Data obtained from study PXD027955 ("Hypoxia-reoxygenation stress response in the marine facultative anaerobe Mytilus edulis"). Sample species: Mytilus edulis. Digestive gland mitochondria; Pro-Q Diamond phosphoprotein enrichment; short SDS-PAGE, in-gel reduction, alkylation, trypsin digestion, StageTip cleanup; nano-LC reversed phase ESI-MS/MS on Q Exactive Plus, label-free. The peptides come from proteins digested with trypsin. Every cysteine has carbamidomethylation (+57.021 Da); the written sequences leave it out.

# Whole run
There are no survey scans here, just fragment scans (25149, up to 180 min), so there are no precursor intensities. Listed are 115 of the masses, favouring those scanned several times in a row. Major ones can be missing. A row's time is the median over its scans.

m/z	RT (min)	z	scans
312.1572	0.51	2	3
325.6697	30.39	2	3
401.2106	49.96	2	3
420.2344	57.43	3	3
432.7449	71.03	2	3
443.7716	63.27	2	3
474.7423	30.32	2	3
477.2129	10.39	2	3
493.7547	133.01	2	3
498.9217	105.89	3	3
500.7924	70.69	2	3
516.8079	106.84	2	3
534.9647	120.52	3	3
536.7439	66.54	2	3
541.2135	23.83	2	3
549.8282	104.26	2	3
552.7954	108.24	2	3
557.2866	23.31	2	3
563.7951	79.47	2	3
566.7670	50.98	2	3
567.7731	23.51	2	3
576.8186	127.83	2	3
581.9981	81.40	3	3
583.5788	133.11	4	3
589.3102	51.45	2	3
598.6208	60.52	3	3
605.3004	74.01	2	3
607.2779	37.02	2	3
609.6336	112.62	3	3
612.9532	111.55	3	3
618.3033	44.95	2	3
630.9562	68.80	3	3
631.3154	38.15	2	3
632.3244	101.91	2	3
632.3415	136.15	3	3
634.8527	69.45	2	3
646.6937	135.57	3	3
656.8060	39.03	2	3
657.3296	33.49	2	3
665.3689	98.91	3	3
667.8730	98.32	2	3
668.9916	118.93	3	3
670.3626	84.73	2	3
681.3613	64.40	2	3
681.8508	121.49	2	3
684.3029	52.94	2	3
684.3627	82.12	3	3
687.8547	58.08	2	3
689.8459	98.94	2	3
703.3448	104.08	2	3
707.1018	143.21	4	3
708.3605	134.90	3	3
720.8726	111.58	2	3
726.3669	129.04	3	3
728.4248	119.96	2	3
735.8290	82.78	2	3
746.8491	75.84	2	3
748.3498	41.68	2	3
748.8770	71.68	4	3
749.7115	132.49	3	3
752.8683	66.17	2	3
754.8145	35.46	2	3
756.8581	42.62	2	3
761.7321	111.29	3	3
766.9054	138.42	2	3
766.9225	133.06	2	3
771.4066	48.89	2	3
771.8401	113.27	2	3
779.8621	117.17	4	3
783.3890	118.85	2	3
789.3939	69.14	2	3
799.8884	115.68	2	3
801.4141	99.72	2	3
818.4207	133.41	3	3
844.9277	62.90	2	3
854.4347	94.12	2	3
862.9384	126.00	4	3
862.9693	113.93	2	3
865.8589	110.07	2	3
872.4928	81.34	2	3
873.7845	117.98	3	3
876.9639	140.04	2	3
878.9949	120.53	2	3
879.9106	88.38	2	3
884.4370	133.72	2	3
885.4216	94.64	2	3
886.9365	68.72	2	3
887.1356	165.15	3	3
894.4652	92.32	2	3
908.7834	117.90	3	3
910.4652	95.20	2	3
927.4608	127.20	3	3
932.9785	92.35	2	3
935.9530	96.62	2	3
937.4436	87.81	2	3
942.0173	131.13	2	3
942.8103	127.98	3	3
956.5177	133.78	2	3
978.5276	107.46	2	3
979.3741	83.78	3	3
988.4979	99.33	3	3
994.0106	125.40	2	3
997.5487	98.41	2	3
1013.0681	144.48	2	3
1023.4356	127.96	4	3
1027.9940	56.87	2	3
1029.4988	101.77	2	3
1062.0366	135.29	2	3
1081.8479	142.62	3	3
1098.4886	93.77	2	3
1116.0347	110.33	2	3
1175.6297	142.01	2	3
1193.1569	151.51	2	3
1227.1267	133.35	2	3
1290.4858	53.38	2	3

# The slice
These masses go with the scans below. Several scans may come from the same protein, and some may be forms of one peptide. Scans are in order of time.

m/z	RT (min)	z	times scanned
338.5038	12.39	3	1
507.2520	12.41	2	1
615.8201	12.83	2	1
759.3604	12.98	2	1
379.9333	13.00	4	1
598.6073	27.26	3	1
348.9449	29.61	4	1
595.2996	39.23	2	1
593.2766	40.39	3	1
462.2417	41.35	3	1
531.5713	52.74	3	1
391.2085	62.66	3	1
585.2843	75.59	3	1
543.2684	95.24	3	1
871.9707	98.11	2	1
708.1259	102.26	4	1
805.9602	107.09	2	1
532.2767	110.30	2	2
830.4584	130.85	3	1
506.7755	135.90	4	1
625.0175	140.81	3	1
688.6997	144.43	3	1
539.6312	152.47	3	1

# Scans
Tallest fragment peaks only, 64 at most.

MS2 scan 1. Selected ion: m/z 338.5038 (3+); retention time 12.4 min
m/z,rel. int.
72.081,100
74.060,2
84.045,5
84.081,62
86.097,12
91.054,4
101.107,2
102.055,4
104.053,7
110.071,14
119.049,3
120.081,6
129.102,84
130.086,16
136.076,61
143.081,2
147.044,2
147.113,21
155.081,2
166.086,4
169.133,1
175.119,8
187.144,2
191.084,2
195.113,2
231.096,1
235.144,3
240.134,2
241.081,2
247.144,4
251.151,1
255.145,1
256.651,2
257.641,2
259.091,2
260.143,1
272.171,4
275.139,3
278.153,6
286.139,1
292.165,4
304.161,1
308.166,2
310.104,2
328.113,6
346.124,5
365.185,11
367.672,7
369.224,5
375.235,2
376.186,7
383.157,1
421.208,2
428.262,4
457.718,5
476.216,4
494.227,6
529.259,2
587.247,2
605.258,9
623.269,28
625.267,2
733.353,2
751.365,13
Top candidate: VYKEESMK - near certain
Explained peaks: y1 = 147.11; y1^2+ = 74.06; y2 = 278.15; y3 = 365.19; y4 = 494.23; y5 = 623.27; y6 = 751.37; y6^2+ = 376.19; y7^2+ = 457.72; y1-H2O = 129.10; y1-NH3 = 130.09; y2-H2O = 260.14; y4-H2O = 476.22; y5-H2O = 605.26; y6-H2O = 733.35; y6-NH3^2+ = 367.67; a2 = 235.14; EE-CO internal = 231.10; EE-H2O internal = 241.08; EE internal = 259.09; YK internal = 292.17; EES-H2O internal = 328.11; EES internal = 346.12; YKE internal = 421.21; V immonium = 72.08; E-H2O immonium = 84.05; K-NH3 immonium = 84.08; K immonium = 101.11; E immonium = 102.06; M immonium = 104.05; Y immonium = 136.08

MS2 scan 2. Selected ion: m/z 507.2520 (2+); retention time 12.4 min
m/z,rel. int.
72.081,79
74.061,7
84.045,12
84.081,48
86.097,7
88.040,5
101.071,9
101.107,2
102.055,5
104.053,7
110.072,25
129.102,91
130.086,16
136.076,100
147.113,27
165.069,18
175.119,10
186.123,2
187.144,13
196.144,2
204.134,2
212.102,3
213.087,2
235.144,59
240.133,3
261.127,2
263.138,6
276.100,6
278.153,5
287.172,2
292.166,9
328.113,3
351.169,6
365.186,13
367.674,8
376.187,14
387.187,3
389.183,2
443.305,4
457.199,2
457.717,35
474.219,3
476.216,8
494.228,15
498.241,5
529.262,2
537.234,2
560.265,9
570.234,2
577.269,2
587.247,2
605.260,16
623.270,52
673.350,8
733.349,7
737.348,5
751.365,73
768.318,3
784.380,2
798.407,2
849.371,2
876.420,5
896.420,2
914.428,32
The same neutral mass as scan 1, at another charge and at about the same time. The peaks in common include scan 1's y1, y2, y3, y4, y5, y6, y6^2+ and y7^2+.
Top candidate: VYKEESMK - near certain
Explained peaks: y1 = 147.11; y2 = 278.15; y3 = 365.19; y4 = 494.23; y5 = 623.27; y6 = 751.37; y6^2+ = 376.19; y7 = 914.43; y7^2+ = 457.72; b2 = 263.14; y1-H2O = 129.10; y1-NH3 = 130.09; y2-NH3 = 261.13; y4-H2O = 476.22; y5-H2O = 605.26; y6-H2O = 733.35; y6-NH3^2+ = 367.67; y7-H2O = 896.42; a2 = 235.14; parent-H2O^2+ = 498.24; YK internal = 292.17; KEE internal = 387.19; KEES internal = 474.22; V immonium = 72.08; E-H2O immonium = 84.05; K-NH3 immonium = 84.08; K immonium = 101.11; E immonium = 102.06; M immonium = 104.05; Y immonium = 136.08

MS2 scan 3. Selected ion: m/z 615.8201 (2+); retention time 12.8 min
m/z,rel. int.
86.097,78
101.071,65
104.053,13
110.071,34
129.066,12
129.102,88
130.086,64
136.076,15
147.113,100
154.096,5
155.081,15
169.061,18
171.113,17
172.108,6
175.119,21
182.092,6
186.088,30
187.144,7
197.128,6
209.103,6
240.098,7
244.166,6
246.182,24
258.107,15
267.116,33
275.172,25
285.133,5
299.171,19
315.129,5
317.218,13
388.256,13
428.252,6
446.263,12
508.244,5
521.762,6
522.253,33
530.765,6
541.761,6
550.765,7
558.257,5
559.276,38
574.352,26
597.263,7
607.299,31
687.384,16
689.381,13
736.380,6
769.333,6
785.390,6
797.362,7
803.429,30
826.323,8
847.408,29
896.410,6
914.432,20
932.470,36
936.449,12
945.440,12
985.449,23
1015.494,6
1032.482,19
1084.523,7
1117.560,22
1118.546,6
Top candidate: LGQENDKEAVK - near certain
Explained peaks: y1 = 147.11; y2 = 246.18; y3 = 317.22; y4 = 446.26; y5 = 574.35; y6 = 689.38; y7 = 803.43; y8 = 932.47; y9^2+ = 530.77; y10 = 1117.56; y10^2+ = 559.28; b2 = 171.11; b3 = 299.17; b7 = 785.39; b8 = 914.43; b9 = 985.45; b10 = 1084.52; y1-H2O = 129.10; y1-NH3 = 130.09; y4-H2O = 428.25; y9-H2O^2+ = 521.76; y9-NH3^2+ = 522.25; y10-NH3^2+ = 550.77; b8-H2O = 896.41; parent-NH3^2+ = 607.30; GQ internal = 186.09; QE-H2O internal = 240.10; QE internal = 258.11; GQE internal = 315.13; L/I immonium = 86.10; Q immonium = 101.07

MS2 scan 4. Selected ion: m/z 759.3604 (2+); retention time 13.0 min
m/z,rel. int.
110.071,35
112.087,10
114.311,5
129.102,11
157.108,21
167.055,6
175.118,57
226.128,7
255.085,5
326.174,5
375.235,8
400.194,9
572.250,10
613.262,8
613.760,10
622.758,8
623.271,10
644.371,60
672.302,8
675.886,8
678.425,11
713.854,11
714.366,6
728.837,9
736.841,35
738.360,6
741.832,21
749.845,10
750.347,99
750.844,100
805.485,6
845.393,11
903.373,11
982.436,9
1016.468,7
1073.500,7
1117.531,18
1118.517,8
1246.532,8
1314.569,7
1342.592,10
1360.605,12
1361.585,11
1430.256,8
Top candidate: RNETIACHCTVR as its M+1 isotope - near certain
Explained peaks: y1 = 175.12; y3 = 375.24; y8 = 1016.47; y9 = 1117.53; y11 = 1360.61; b3 = 400.19; b7 = 845.39; b8 = 982.44; b11 = 1342.59; y1-H2O = 157.11; y11-NH3^2+ = 672.30; b10-H2O^2+ = 613.26; b10-NH3^2+ = 613.76; parent-H2O^2+ = 749.85; parent-NH3^2+ = 750.35; H immonium = 110.07; R-NH3 immonium = 112.09; parent-NH3^2+ isotope = 750.84

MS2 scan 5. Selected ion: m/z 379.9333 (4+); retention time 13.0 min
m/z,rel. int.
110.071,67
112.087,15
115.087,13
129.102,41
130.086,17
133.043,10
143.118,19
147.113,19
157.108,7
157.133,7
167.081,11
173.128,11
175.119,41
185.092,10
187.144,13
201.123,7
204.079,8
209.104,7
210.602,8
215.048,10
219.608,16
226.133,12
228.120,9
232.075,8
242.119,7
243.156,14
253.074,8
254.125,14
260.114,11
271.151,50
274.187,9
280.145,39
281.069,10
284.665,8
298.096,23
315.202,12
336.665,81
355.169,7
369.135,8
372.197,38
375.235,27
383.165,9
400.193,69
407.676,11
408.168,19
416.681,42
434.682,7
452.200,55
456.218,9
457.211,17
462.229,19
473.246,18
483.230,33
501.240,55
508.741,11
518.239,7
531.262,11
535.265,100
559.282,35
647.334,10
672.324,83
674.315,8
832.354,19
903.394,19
Top candidate: RNETIACHCTVR - near certain
Explained peaks: y1 = 175.12; y2 = 274.19; y3 = 375.24; y4 = 535.27; y5 = 672.32; y5^2+ = 336.67; y6 = 832.35; y6^2+ = 416.68; y7 = 903.39; y7^2+ = 452.20; y8^2+ = 508.74; b2 = 271.15; b3 = 400.19; b4 = 501.24; y1-H2O = 157.11; y4-NH3 = 518.24; y6-H2O^2+ = 407.68; y6-NH3^2+ = 408.17; b2-NH3 = 254.13; b3-NH3 = 383.17; b4-H2O = 483.23; b4-H2O^2+ = 242.12; a2 = 243.16; a3 = 372.20; a4 = 473.25; TV-CO internal = 173.13; TV internal = 201.12; AC-CO internal = 204.08; AC internal = 232.08; CH internal = 298.10; ACH internal = 369.14; H immonium = 110.07; R-NH3 immonium = 112.09; C(cam) immonium = 133.04

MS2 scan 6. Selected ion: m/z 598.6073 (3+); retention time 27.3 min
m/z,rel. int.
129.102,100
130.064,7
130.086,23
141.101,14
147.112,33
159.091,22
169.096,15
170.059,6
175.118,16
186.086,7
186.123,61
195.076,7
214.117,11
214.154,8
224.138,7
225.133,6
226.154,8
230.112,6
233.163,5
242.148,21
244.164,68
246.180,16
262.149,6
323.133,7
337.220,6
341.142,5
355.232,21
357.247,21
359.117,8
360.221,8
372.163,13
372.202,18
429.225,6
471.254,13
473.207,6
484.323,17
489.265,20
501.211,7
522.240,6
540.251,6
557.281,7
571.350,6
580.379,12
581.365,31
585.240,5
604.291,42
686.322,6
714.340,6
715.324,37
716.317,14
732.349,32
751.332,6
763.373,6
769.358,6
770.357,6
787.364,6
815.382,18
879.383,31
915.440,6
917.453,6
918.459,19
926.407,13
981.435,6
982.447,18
Top candidate: GKWGQETQM(ox)QDENVK - near certain
Explained peaks: y1 = 147.11; y2 = 246.18; y3 = 360.22; y4 = 489.27; y5 = 604.29; y6 = 732.35; y7 = 879.38; b2 = 186.12; b3 = 372.20; b4 = 429.23; b5 = 557.28; b6 = 686.32; b7 = 787.36; y1-H2O = 129.10; y1-NH3 = 130.09; y4-H2O = 471.25; y6-H2O = 714.34; y6-NH3 = 715.32; y7-CH4SO = 815.38; b2-NH3 = 169.10; b5-NH3 = 540.25; b7-H2O = 769.36; GQ internal = 186.09; NV internal = 214.12; TQ internal = 230.11; DEN internal = 359.12; WGQ internal = 372.16; WGQE internal = 501.21; W immonium = 159.09

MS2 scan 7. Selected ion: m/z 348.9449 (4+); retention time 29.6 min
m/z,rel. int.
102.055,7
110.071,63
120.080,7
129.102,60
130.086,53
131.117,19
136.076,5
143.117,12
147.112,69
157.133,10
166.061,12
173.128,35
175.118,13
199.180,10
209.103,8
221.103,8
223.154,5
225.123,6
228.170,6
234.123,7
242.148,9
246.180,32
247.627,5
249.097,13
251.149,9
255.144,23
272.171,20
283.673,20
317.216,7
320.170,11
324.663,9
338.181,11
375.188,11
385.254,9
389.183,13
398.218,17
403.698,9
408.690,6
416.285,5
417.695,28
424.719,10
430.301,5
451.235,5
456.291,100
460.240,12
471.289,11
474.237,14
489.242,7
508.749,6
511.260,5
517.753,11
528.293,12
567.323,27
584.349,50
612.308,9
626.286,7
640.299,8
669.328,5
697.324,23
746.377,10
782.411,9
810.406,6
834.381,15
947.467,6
Top candidate: SIHAERPGEGIVK - near certain
Explained peaks: y1 = 147.11; y2 = 246.18; y4 = 416.29; y10^2+ = 528.29; y11^3+ = 398.22; b3 = 338.18; b8^2+ = 424.72; b9^2+ = 489.24; b10^2+ = 517.75; y1-H2O = 129.10; y1-NH3 = 130.09; y2-H2O = 228.17; b3-H2O = 320.17; b10-H2O^2+ = 508.75; a2 = 173.13; E immonium = 102.06; H immonium = 110.07

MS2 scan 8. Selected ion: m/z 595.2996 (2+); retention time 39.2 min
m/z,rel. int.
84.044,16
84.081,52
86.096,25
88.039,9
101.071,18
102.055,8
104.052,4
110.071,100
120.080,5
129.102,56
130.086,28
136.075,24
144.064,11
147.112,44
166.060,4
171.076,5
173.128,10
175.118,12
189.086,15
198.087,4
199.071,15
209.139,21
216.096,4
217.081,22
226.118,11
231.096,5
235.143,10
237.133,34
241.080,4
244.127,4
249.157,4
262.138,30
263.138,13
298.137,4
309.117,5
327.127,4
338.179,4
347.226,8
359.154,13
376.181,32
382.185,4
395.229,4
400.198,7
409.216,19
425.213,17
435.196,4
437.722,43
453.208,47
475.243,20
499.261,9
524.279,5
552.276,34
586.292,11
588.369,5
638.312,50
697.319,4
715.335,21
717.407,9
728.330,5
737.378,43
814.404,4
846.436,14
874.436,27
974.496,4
Top candidate: DTVHVYVNDK - very likely
Explained peaks: y1 = 147.11; y2 = 262.14; y3 = 376.18; y5 = 638.31; y6 = 737.38; y7 = 874.44; y7^2+ = 437.72; b2 = 217.08; b4 = 453.21; b5 = 552.28; b6 = 715.34; b7 = 814.40; y1-H2O = 129.10; y1-NH3 = 130.09; y2-H2O = 244.13; y3-NH3 = 359.15; b2-H2O = 199.07; b3-H2O = 298.14; b4-H2O = 435.20; a1 = 88.04; a2 = 189.09; a4 = 425.21; a5 = 524.28; parent-H2O^2+ = 586.29; VH-CO internal = 209.14; VY-CO internal = 235.14; VH internal = 237.13; VY internal = 263.14; TVH internal = 338.18; HVY internal = 400.20; VHVY internal = 499.26; K-NH3 immonium = 84.08; H immonium = 110.07; Y immonium = 136.08

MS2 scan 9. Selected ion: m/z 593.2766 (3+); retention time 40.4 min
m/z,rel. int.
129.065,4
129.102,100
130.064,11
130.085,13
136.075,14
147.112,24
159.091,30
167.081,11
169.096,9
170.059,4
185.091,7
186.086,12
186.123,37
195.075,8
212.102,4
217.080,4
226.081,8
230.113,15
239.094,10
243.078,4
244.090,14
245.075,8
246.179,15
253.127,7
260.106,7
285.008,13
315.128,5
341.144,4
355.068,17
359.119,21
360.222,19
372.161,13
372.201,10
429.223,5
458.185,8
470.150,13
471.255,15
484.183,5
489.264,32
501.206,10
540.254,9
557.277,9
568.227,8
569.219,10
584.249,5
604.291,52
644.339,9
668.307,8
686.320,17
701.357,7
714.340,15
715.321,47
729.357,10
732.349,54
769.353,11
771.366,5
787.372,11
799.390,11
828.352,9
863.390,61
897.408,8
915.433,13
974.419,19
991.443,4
Relative to scan 6, the neutral mass is about 15.99 Da lighter. The peaks in common include that scan's b6, b7, y1, y2, y3, y4, y5 and y6. Moved by the same mass: that scan's y7 to 863.39.
Top candidate: GKWGQETQMQDENVK - near certain
Explained peaks: y1 = 147.11; y2 = 246.18; y3 = 360.22; y4 = 489.26; y5 = 604.29; y6 = 732.35; y7 = 863.39; y8 = 991.44; b2 = 186.12; b3 = 372.20; b4 = 429.22; b5 = 557.28; b6 = 686.32; b7 = 787.37; b8 = 915.43; y1-H2O = 129.10; y1-NH3 = 130.09; y4-H2O = 471.26; y6-H2O = 714.34; y6-NH3 = 715.32; y8-NH3 = 974.42; b2-NH3 = 169.10; b5-NH3 = 540.25; b6-H2O = 668.31; b7-H2O = 769.35; b8-H2O = 897.41; GQ internal = 186.09; TQ-H2O internal = 212.10; DE-CO internal = 217.08; TQ internal = 230.11; QD internal = 244.09; DE internal = 245.08; QM internal = 260.11; GQE internal = 315.13; DEN internal = 359.12; DENV internal = 458.19; WGQE internal = 501.21; W immonium = 159.09

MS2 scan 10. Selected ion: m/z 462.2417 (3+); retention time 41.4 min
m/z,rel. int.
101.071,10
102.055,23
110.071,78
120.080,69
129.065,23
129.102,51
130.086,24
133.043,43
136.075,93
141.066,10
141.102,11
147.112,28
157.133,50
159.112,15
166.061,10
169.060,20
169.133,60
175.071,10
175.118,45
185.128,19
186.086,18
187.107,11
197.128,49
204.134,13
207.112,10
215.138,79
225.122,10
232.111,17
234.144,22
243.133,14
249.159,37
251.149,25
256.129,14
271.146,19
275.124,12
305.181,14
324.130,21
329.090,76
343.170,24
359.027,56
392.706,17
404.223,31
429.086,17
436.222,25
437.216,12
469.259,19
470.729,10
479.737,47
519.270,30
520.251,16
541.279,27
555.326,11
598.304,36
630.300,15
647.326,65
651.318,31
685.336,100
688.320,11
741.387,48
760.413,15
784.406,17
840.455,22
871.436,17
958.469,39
Top candidate: EIAISSVSGHGTAR - near certain
Explained peaks: y1 = 175.12; y4 = 404.22; y5 = 541.28; y5^2+ = 271.15; y6 = 598.30; y7 = 685.34; y7^2+ = 343.17; y8 = 784.41; y8^2+ = 392.71; y9 = 871.44; y9^2+ = 436.22; y10 = 958.47; y10^2+ = 479.74; b2 = 243.13; y10-H2O^2+ = 470.73; b2-H2O = 225.12; a1 = 102.06; a2 = 215.14; H immonium = 110.07

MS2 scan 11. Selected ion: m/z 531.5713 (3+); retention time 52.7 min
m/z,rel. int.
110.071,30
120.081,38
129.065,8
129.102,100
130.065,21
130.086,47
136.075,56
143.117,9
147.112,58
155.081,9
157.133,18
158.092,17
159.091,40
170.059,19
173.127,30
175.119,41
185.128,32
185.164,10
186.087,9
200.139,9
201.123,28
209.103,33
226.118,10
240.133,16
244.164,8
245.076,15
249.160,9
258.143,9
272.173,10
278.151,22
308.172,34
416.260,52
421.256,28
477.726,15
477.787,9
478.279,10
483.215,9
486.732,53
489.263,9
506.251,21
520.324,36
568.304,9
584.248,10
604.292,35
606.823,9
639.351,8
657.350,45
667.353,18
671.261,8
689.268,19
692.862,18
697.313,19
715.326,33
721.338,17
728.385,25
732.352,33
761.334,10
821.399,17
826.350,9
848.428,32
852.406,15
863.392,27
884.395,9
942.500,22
Against scan 9, this peptide measures about 185.12 Da lighter. The peaks in common include scan 9's y1, y4, y5, y6 and y7.
Top candidate: WGQETQMQDENVK - very likely
Explained peaks: y1 = 147.11; y4 = 489.26; y5 = 604.29; y6 = 732.35; y7 = 863.39; y1-H2O = 129.10; y1-NH3 = 130.09; y6-NH3 = 715.33; b5-H2O = 584.25; W immonium = 159.09

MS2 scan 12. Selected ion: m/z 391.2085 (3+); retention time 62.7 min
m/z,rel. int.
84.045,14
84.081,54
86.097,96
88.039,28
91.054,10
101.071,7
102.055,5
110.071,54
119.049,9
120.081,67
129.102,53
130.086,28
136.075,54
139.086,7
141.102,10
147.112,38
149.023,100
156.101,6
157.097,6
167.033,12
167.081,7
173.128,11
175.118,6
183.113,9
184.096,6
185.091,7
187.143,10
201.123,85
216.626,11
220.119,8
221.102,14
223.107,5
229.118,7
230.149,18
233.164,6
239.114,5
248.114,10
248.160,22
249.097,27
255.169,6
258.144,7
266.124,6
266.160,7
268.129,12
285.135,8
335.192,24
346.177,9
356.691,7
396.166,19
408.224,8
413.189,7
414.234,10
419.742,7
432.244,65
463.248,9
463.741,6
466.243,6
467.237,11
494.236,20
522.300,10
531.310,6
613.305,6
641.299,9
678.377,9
Top candidate: DLQHFVPSTK - near certain
Explained peaks: y1 = 147.11; y2 = 248.16; y3 = 335.19; y4 = 432.24; y4^2+ = 216.63; y5 = 531.31; y5^2+ = 266.16; y6 = 678.38; y7^2+ = 408.22; b2 = 229.12; b4 = 494.24; b5 = 641.30; y1-H2O = 129.10; y1-NH3 = 130.09; y2-H2O = 230.15; y4-H2O = 414.23; y8-H2O^2+ = 463.25; y8-NH3^2+ = 463.74; a1 = 88.04; a2 = 201.12; a4 = 466.24; a5 = 613.31; PS-CO internal = 157.10; PS-H2O internal = 167.08; PS internal = 185.09; QH internal = 266.12; HF internal = 285.14; QHF internal = 413.19; Q-NH3 immonium = 84.05; K-NH3 immonium = 84.08; L/I immonium = 86.10; Q immonium = 101.07; H immonium = 110.07; F immonium = 120.08

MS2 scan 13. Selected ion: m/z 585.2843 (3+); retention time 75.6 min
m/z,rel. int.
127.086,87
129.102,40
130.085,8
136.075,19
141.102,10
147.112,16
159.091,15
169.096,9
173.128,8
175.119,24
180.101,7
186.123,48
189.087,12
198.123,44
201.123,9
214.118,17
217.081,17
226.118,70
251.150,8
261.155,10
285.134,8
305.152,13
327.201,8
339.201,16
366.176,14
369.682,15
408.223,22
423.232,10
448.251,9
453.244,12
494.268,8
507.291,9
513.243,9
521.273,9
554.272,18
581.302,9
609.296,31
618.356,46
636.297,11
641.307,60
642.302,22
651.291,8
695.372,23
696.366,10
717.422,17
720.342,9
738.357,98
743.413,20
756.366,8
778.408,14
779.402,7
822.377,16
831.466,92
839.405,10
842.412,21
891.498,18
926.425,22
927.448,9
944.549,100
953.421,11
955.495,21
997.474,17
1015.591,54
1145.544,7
Top candidate: DKDLHFASTPSMTFR as its M+1 isotope - near certain
Explained peaks: y1 = 175.12; y3 = 423.23; y4 = 554.27; y5 = 641.31; y6 = 738.36; y6^2+ = 369.68; y7 = 839.41; y9 = 997.47; b5 = 609.30; b5^2+ = 305.15; b6 = 756.37; y6-H2O = 720.34; y7-NH3 = 822.38; b2-H2O = 226.12; a5 = 581.30; DLH internal = 366.18; KDLH internal = 494.27; DLHF internal = 513.24

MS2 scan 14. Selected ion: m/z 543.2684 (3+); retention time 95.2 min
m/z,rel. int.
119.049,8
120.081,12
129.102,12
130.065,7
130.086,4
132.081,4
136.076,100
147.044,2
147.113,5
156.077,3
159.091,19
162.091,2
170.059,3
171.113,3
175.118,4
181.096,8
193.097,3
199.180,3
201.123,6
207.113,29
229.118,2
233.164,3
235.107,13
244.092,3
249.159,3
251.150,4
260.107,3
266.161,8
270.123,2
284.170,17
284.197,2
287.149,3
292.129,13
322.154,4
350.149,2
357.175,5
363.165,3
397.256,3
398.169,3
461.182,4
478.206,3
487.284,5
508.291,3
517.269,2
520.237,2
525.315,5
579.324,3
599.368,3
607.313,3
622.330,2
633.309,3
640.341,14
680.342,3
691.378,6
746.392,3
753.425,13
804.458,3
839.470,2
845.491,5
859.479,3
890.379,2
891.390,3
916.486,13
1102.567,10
Top candidate: YAYQWYLDQIHK - near certain
Explained peaks: y1 = 147.11; y2 = 284.17; y3 = 397.26; y4 = 525.32; y5 = 640.34; y6 = 753.43; y7 = 916.49; y8 = 1102.57; b2 = 235.11; b3 = 398.17; y1-H2O = 129.10; y1-NH3 = 130.09; y2-H2O = 266.16; y4-NH3 = 508.29; y5-H2O = 622.33; a2 = 207.11; LD-CO internal = 201.12; LD internal = 229.12; DQ internal = 244.09; IH internal = 251.15; YQ internal = 292.13; WY-CO internal = 322.15; WY internal = 350.15; LDQ internal = 357.18; AYQ internal = 363.17; YQW internal = 478.21; YLDQ internal = 520.24; Y immonium = 136.08; W immonium = 159.09

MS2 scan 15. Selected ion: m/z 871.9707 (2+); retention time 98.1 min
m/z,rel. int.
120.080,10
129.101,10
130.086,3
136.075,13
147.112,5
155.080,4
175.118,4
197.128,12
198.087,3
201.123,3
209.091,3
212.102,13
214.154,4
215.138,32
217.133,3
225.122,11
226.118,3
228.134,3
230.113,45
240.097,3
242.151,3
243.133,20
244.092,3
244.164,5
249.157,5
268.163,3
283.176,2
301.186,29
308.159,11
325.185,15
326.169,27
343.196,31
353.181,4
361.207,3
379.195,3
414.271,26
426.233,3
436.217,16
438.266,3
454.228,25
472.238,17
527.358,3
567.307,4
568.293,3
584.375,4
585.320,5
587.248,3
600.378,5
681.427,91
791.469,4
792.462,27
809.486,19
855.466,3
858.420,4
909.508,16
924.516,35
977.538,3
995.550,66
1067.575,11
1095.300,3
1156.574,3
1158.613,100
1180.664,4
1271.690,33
Top candidate: ELTQIYADQPGLLGPK - near certain
Explained peaks: y1 = 147.11; y2 = 244.16; y3 = 301.19; y4 = 414.27; y5 = 527.36; y6 = 584.38; y7 = 681.43; y8 = 809.49; y9 = 924.52; y10 = 995.55; y11 = 1158.61; y12 = 1271.69; b2 = 243.13; b4 = 472.24; b5 = 585.32; y1-H2O = 129.10; y1-NH3 = 130.09; y3-H2O = 283.18; y8-NH3 = 792.46; y10-H2O = 977.54; b2-H2O = 225.12; b3-H2O = 326.17; b4-H2O = 454.23; b5-H2O = 567.31; b5-NH3 = 568.29; a2 = 215.14; PG internal = 155.08; TQ-H2O internal = 212.10; QI-CO internal = 214.15; QP internal = 226.12; TQ internal = 230.11; QI internal = 242.15; DQ internal = 244.09; PGL internal = 268.16; LTQ-H2O internal = 325.19; LTQ internal = 343.20; Y immonium = 136.08

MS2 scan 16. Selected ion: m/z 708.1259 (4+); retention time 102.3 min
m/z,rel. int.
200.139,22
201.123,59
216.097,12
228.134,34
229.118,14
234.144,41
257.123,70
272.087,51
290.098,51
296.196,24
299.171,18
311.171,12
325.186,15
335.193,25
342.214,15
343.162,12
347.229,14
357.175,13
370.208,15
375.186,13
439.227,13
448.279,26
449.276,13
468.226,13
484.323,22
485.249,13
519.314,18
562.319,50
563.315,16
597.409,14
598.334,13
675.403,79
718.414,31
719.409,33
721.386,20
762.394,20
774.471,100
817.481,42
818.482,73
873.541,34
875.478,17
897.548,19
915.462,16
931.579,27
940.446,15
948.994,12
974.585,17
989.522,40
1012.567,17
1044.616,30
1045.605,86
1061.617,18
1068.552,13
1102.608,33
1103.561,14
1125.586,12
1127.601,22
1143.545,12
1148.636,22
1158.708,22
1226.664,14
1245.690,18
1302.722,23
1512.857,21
Top candidate: SSDINGMSLHFKPIGPSSTVVLNTLSK - near certain
Explained peaks: y2 = 234.14; y3 = 347.23; y4 = 448.28; y5 = 562.32; y6 = 675.40; y7 = 774.47; y8 = 873.54; y9 = 974.59; y10 = 1061.62; y12 = 1245.69; y13 = 1302.72; y15 = 1512.86; b3 = 290.10; b3-H2O = 272.09; b22-H2O^2+ = 1125.59; DIN internal = 343.16; SSTV internal = 375.19; SLHF internal = 485.25

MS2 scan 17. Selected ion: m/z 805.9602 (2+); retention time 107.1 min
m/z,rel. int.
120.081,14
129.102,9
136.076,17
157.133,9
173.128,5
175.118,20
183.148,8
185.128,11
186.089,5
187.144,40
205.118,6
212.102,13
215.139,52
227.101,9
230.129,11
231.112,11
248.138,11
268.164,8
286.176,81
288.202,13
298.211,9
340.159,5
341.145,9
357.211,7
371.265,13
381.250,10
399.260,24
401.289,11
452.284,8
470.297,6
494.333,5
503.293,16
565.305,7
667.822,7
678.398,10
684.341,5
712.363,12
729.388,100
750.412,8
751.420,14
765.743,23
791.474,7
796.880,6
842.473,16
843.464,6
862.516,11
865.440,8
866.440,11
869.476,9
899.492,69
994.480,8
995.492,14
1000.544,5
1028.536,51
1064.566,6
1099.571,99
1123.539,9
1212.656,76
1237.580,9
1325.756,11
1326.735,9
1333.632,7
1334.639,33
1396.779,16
Top candidate: TIAIIAEGIPENLTR - near certain
Explained peaks: y1 = 175.12; y4 = 503.29; y6 = 729.39; y7 = 842.47; y8 = 899.49; y9 = 1028.54; y10 = 1099.57; y11 = 1212.66; y13 = 1396.78; b2 = 215.14; b3 = 286.18; b4 = 399.26; y6-NH3 = 712.36; b3-H2O = 268.16; b4-H2O = 381.25; b5-H2O = 494.33; a2 = 187.14; a4 = 371.27; IA-CO internal = 157.13; IA internal = 185.13; PE internal = 227.10; IAI internal = 298.21; PEN internal = 341.15
Probable second peptide in the scan: QFPNQEDFSDIIR (2+), giving y2 = 288.20; y3 = 401.29; y6 = 750.41; y7 = 865.44; y8 = 994.48; y11 = 1333.63

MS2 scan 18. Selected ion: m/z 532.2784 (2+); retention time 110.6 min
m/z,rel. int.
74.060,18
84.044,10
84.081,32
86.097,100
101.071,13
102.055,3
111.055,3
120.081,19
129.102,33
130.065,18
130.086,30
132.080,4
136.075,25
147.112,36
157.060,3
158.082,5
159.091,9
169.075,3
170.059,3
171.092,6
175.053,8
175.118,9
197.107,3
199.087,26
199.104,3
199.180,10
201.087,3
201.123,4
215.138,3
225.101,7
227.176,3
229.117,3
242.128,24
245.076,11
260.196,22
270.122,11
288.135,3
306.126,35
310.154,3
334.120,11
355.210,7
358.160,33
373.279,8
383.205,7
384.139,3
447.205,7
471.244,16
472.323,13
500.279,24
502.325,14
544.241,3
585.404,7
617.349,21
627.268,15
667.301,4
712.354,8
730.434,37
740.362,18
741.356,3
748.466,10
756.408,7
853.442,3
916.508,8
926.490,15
Top candidate: M(ox)WIDELIK - near certain
Explained peaks: y1 = 147.11; y2 = 260.20; y3 = 373.28; y4 = 502.33; y5 = 617.35; y6 = 730.43; y7 = 916.51; b2 = 334.12; b3 = 447.21; y1-H2O = 129.10; y1-NH3 = 130.09; b2-CH4SO = 270.12; b3-CH4SO = 383.21; b6-CH4SO = 740.36; b7-CH4SO = 853.44; a2 = 306.13; parent-CH4SO^2+ = 500.28; IDE internal = 358.16; IDEL internal = 471.24; WIDE internal = 544.24; E-H2O immonium = 84.04; K-NH3 immonium = 84.08; L/I immonium = 86.10; E immonium = 102.06; W immonium = 159.09

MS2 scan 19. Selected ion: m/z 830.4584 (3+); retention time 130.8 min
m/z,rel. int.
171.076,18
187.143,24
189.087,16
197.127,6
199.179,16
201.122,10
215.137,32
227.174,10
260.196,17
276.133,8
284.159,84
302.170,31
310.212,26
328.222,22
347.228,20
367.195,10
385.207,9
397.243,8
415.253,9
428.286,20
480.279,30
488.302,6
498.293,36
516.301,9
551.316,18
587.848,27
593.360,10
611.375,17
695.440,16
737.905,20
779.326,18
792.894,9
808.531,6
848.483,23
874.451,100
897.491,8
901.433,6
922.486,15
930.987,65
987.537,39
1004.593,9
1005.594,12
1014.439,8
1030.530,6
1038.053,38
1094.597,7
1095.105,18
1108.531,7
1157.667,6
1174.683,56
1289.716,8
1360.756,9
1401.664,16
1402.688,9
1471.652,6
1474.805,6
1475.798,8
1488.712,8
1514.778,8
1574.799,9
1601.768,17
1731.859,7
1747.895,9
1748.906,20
Top candidate: STILTLLSGENADGIRPTVGFSIK - near certain
Explained peaks: y2 = 260.20; y3 = 347.23; y5 = 551.32; y8 = 848.48; y9 = 1004.59; y11 = 1174.68; y11^2+ = 587.85; y12 = 1289.72; y13 = 1360.76; y14 = 1474.81; y14^2+ = 737.91; y17 = 1747.90; y17^2+ = 874.45; y18^2+ = 930.99; y19^2+ = 987.54; y20^2+ = 1038.05; y21^2+ = 1094.60; b2 = 189.09; b3 = 302.17; b4 = 415.25; b5 = 516.30; y11-NH3 = 1157.67; y18-NH3^2+ = 922.49; b2-H2O = 171.08; b3-H2O = 284.16; b4-H2O = 397.24; b5-H2O = 498.29; b6-H2O = 611.38; TI-CO internal = 187.14; TI-H2O internal = 197.13; IL-CO internal = 199.18; LS internal = 201.12; TI internal = 215.14; IL internal = 227.17; TIL-H2O internal = 310.21; TIL internal = 328.22; y21^2+ isotope = 1095.11; y14 isotope = 1475.80

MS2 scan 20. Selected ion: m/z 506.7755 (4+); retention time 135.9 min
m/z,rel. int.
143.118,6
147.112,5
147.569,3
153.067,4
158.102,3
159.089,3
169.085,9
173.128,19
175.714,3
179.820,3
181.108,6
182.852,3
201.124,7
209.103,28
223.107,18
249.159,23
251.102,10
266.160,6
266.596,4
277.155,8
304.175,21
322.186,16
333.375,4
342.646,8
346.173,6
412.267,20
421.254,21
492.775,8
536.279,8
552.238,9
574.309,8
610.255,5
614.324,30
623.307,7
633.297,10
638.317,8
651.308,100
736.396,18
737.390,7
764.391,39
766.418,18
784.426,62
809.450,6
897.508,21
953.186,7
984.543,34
Top candidate: HALVDDILYSLGLSDHKK - near certain
Explained peaks: y1 = 147.11; y3 = 412.27; y5 = 614.32; y7 = 784.43; y8 = 897.51; y9 = 984.54; y9^2+ = 492.78; y10^2+ = 574.31; b2 = 209.10; b3 = 322.19; b4 = 421.25; b5 = 536.28; b6 = 651.31; b7 = 764.39; y7-H2O = 766.42; y13-NH3^2+ = 736.40; b3-H2O = 304.18; b6-H2O = 633.30; a2 = 181.11; SL-CO internal = 173.13; SL internal = 201.12; YS-CO internal = 223.11; LY-CO internal = 249.16; YS internal = 251.10; HK internal = 266.16; LY internal = 277.16

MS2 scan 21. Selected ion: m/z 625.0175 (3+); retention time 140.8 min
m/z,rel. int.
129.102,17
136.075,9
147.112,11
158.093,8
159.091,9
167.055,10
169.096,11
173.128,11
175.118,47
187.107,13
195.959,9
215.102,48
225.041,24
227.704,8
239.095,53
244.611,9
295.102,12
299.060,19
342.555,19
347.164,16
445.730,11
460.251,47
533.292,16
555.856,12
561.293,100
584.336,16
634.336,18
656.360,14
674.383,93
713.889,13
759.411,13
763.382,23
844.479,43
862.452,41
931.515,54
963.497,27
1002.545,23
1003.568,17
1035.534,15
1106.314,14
Top candidate: AGKDLVSSLASGLLTIGDR - near certain
Explained peaks: y1 = 175.12; y3 = 347.16; y4 = 460.25; y5 = 561.29; y6 = 674.38; y8 = 844.48; y9 = 931.52; y10 = 1002.55; b6 = 584.34; y1-NH3 = 158.09; y6-H2O = 656.36; VS-H2O internal = 169.10; VS internal = 187.11

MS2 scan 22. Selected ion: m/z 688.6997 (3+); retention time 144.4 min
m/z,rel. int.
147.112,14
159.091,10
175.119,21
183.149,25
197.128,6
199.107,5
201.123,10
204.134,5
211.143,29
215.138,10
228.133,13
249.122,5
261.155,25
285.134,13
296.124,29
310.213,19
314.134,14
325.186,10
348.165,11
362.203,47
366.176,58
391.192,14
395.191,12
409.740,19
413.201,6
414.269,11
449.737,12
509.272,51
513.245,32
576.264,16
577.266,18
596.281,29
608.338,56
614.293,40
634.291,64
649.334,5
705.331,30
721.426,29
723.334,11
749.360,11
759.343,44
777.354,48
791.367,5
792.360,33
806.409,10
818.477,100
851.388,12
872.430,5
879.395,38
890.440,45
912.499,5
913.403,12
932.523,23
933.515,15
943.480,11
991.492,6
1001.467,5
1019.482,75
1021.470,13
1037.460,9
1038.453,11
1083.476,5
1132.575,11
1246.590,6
Top candidate: DLHFTYLEINPLVFTGGK - near certain
Explained peaks: y1 = 147.11; y2 = 204.13; y3 = 261.16; y4 = 362.20; y5 = 509.27; y6 = 608.34; y7 = 721.43; y8 = 818.48; y8^2+ = 409.74; y9 = 932.52; b3 = 366.18; b4 = 513.25; b5 = 614.29; b6 = 777.35; b7 = 890.44; b8 = 1019.48; b9 = 1132.58; b3-H2O = 348.17; b5-H2O = 596.28; b6-H2O = 759.34; b7-H2O = 872.43; b8-H2O = 1001.47; a2 = 201.12; a6 = 749.36; a8 = 991.49; PL-CO internal = 183.15; PL internal = 211.14; IN internal = 228.13; FT internal = 249.12; HF internal = 285.13; PLV internal = 310.21; INP internal = 325.19

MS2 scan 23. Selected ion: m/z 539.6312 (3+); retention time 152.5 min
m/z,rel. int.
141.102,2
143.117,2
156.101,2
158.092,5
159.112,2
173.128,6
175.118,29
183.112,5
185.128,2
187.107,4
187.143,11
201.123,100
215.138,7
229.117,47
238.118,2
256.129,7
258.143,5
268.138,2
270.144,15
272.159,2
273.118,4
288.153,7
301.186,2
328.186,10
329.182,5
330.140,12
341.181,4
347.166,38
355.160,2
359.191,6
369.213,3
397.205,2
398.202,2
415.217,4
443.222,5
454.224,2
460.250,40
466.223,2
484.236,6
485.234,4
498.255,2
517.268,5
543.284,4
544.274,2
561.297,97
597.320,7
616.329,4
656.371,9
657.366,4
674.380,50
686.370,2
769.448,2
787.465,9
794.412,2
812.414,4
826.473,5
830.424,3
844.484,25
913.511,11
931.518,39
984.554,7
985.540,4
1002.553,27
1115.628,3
Relative to scan 21, the neutral mass is about 256.16 Da lighter. Recurring here: scan 21's y1, y3, y4, y5, y6, y8, y9 and y10. Shifted by that mass: scan 21's b6 to 328.19 (b3 here).
Top candidate: DLVSSLASGLLTIGDR - near certain
Explained peaks: y1 = 175.12; y3 = 347.17; y4 = 460.25; y5 = 561.30; y6 = 674.38; y7 = 787.47; y8 = 844.48; y9 = 931.52; y10 = 1002.55; y11 = 1115.63; b2 = 229.12; b3 = 328.19; b4 = 415.22; b7 = 686.37; b9 = 830.42; y1-NH3 = 158.09; y2-NH3 = 273.12; y3-NH3 = 330.14; y4-NH3 = 443.22; y5-H2O = 543.28; y5-NH3 = 544.27; y6-H2O = 656.37; y6-NH3^2+ = 329.18; y7-H2O = 769.45; y8-H2O = 826.47; y9-H2O = 913.51; b4-H2O = 397.21; b5-H2O = 484.24; b6-H2O = 597.32; b9-H2O = 812.41; a2 = 201.12; VS-CO internal = 159.11; LA internal = 185.13; VS internal = 187.11; LT-CO internal = 187.14; LT internal = 215.14; SGL internal = 258.14; SSL-H2O internal = 270.14; SLA internal = 272.16; SSL internal = 288.15; SSLA internal = 359.19

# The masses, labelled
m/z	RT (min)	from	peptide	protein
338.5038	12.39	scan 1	VYKEESMK	Large ribosomal subunit protein uL5 (A0A8S3QSS3)
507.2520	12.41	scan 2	VYKEESMK	Large ribosomal subunit protein uL5 (A0A8S3QSS3)
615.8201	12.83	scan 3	LGQENDKEAVK	NCKAP1 (A0A8S3TV25)
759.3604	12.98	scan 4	RNETIACHCTVR as its M+1 isotope	Large ribosomal subunit protein uL5 (A0A8S3QSS3)
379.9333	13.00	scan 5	RNETIACHCTVR	Large ribosomal subunit protein uL5 (A0A8S3QSS3)
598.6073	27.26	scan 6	GKWGQETQM(ox)QDENVK	Galectin (A0A8S3RA59)
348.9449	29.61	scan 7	SIHAERPGEGIVK	UspA domain-containing protein (A0A8S3QYF4)
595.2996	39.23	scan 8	DTVHVYVNDK	Galectin (A0A8S3RA59)
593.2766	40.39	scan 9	GKWGQETQMQDENVK	Galectin (A0A8S3RA59)
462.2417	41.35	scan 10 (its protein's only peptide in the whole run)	EIAISSVSGHGTAR	Beta-lactamase-related domain-containing protein (A0A8S3Q8Y1) (rests on one peptide)
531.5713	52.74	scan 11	WGQETQMQDENVK	Galectin (A0A8S3RA59)
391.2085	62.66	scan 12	DLQHFVPSTK	NCKAP1 (A0A8S3TV25)
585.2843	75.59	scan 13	DKDLHFASTPSMTFR as its M+1 isotope	Reverse transcriptase domain-containing protein (A0A8S3SXN3)
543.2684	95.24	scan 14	YAYQWYLDQIHK	UspA domain-containing protein (A0A8S3QYF4)
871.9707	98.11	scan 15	ELTQIYADQPGLLGPK	NCKAP1 (A0A8S3TV25)
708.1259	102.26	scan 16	SSDINGMSLHFKPIGPSSTVVLNTLSK	Galectin (A0A8S3RA59)
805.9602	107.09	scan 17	TIAIIAEGIPENLTR	ATP citrate synthase (A0A8S3TIU1)
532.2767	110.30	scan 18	M(ox)WIDELIK	Reverse transcriptase domain-containing protein (A0A8S3SXN3)
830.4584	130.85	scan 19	STILTLLSGENADGIRPTVGFSIK	ADP-ribosylation factor-like protein 15 (A0A8S3SQF6)
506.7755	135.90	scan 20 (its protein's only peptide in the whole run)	HALVDDILYSLGLSDHKK	ABCG1 (A0A8S3RJC9) (rests on one peptide)
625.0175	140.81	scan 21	AGKDLVSSLASGLLTIGDR	ATP citrate synthase (A0A8S3TIU1)
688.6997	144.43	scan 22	DLHFTYLEINPLVFTGGK	ATP citrate synthase (A0A8S3TIU1)
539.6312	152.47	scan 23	DLVSSLASGLLTIGDR	ATP citrate synthase (A0A8S3TIU1)

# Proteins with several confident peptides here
- Scans 1, 2, 4 and 5: 2 peptides of Large ribosomal subunit protein uL5 (MEDL_13007, A0A8S3QSS3). These scans cover residues 70-81 and 147-154 of its 168 residues.
- Scans 3, 12 and 15: 3 peptides of NCKAP1 (MEDL_45277, A0A8S3TV25). These scans cover residues 309-324, 1102-1111 and 1235-1245 of its 1293 residues.
- Scans 6, 8, 9, 11 and 16: 4 peptides of Galectin (MEDL_20561, A0A8S3RA59). These scans cover residues 75-116 and 134-143 of its 172 residues.
- Scans 7 and 14: 2 peptides of UspA domain-containing protein (MEDL_14608, A0A8S3QYF4). These scans cover residues 24-35 and 102-114 of its 179 residues.
- Scans 13 and 18: 2 peptides of Reverse transcriptase domain-containing protein (MEDL_39493, A0A8S3SXN3). These scans cover residues 273-280 and 444-458 of its 508 residues.
- Scans 17, 21, 22 and 23: 4 peptides of ATP citrate synthase (MEDL_46335, A0A8S3TIU1). These scans cover residues 280-297, 669-683 and 992-1010 of its 1161 residues.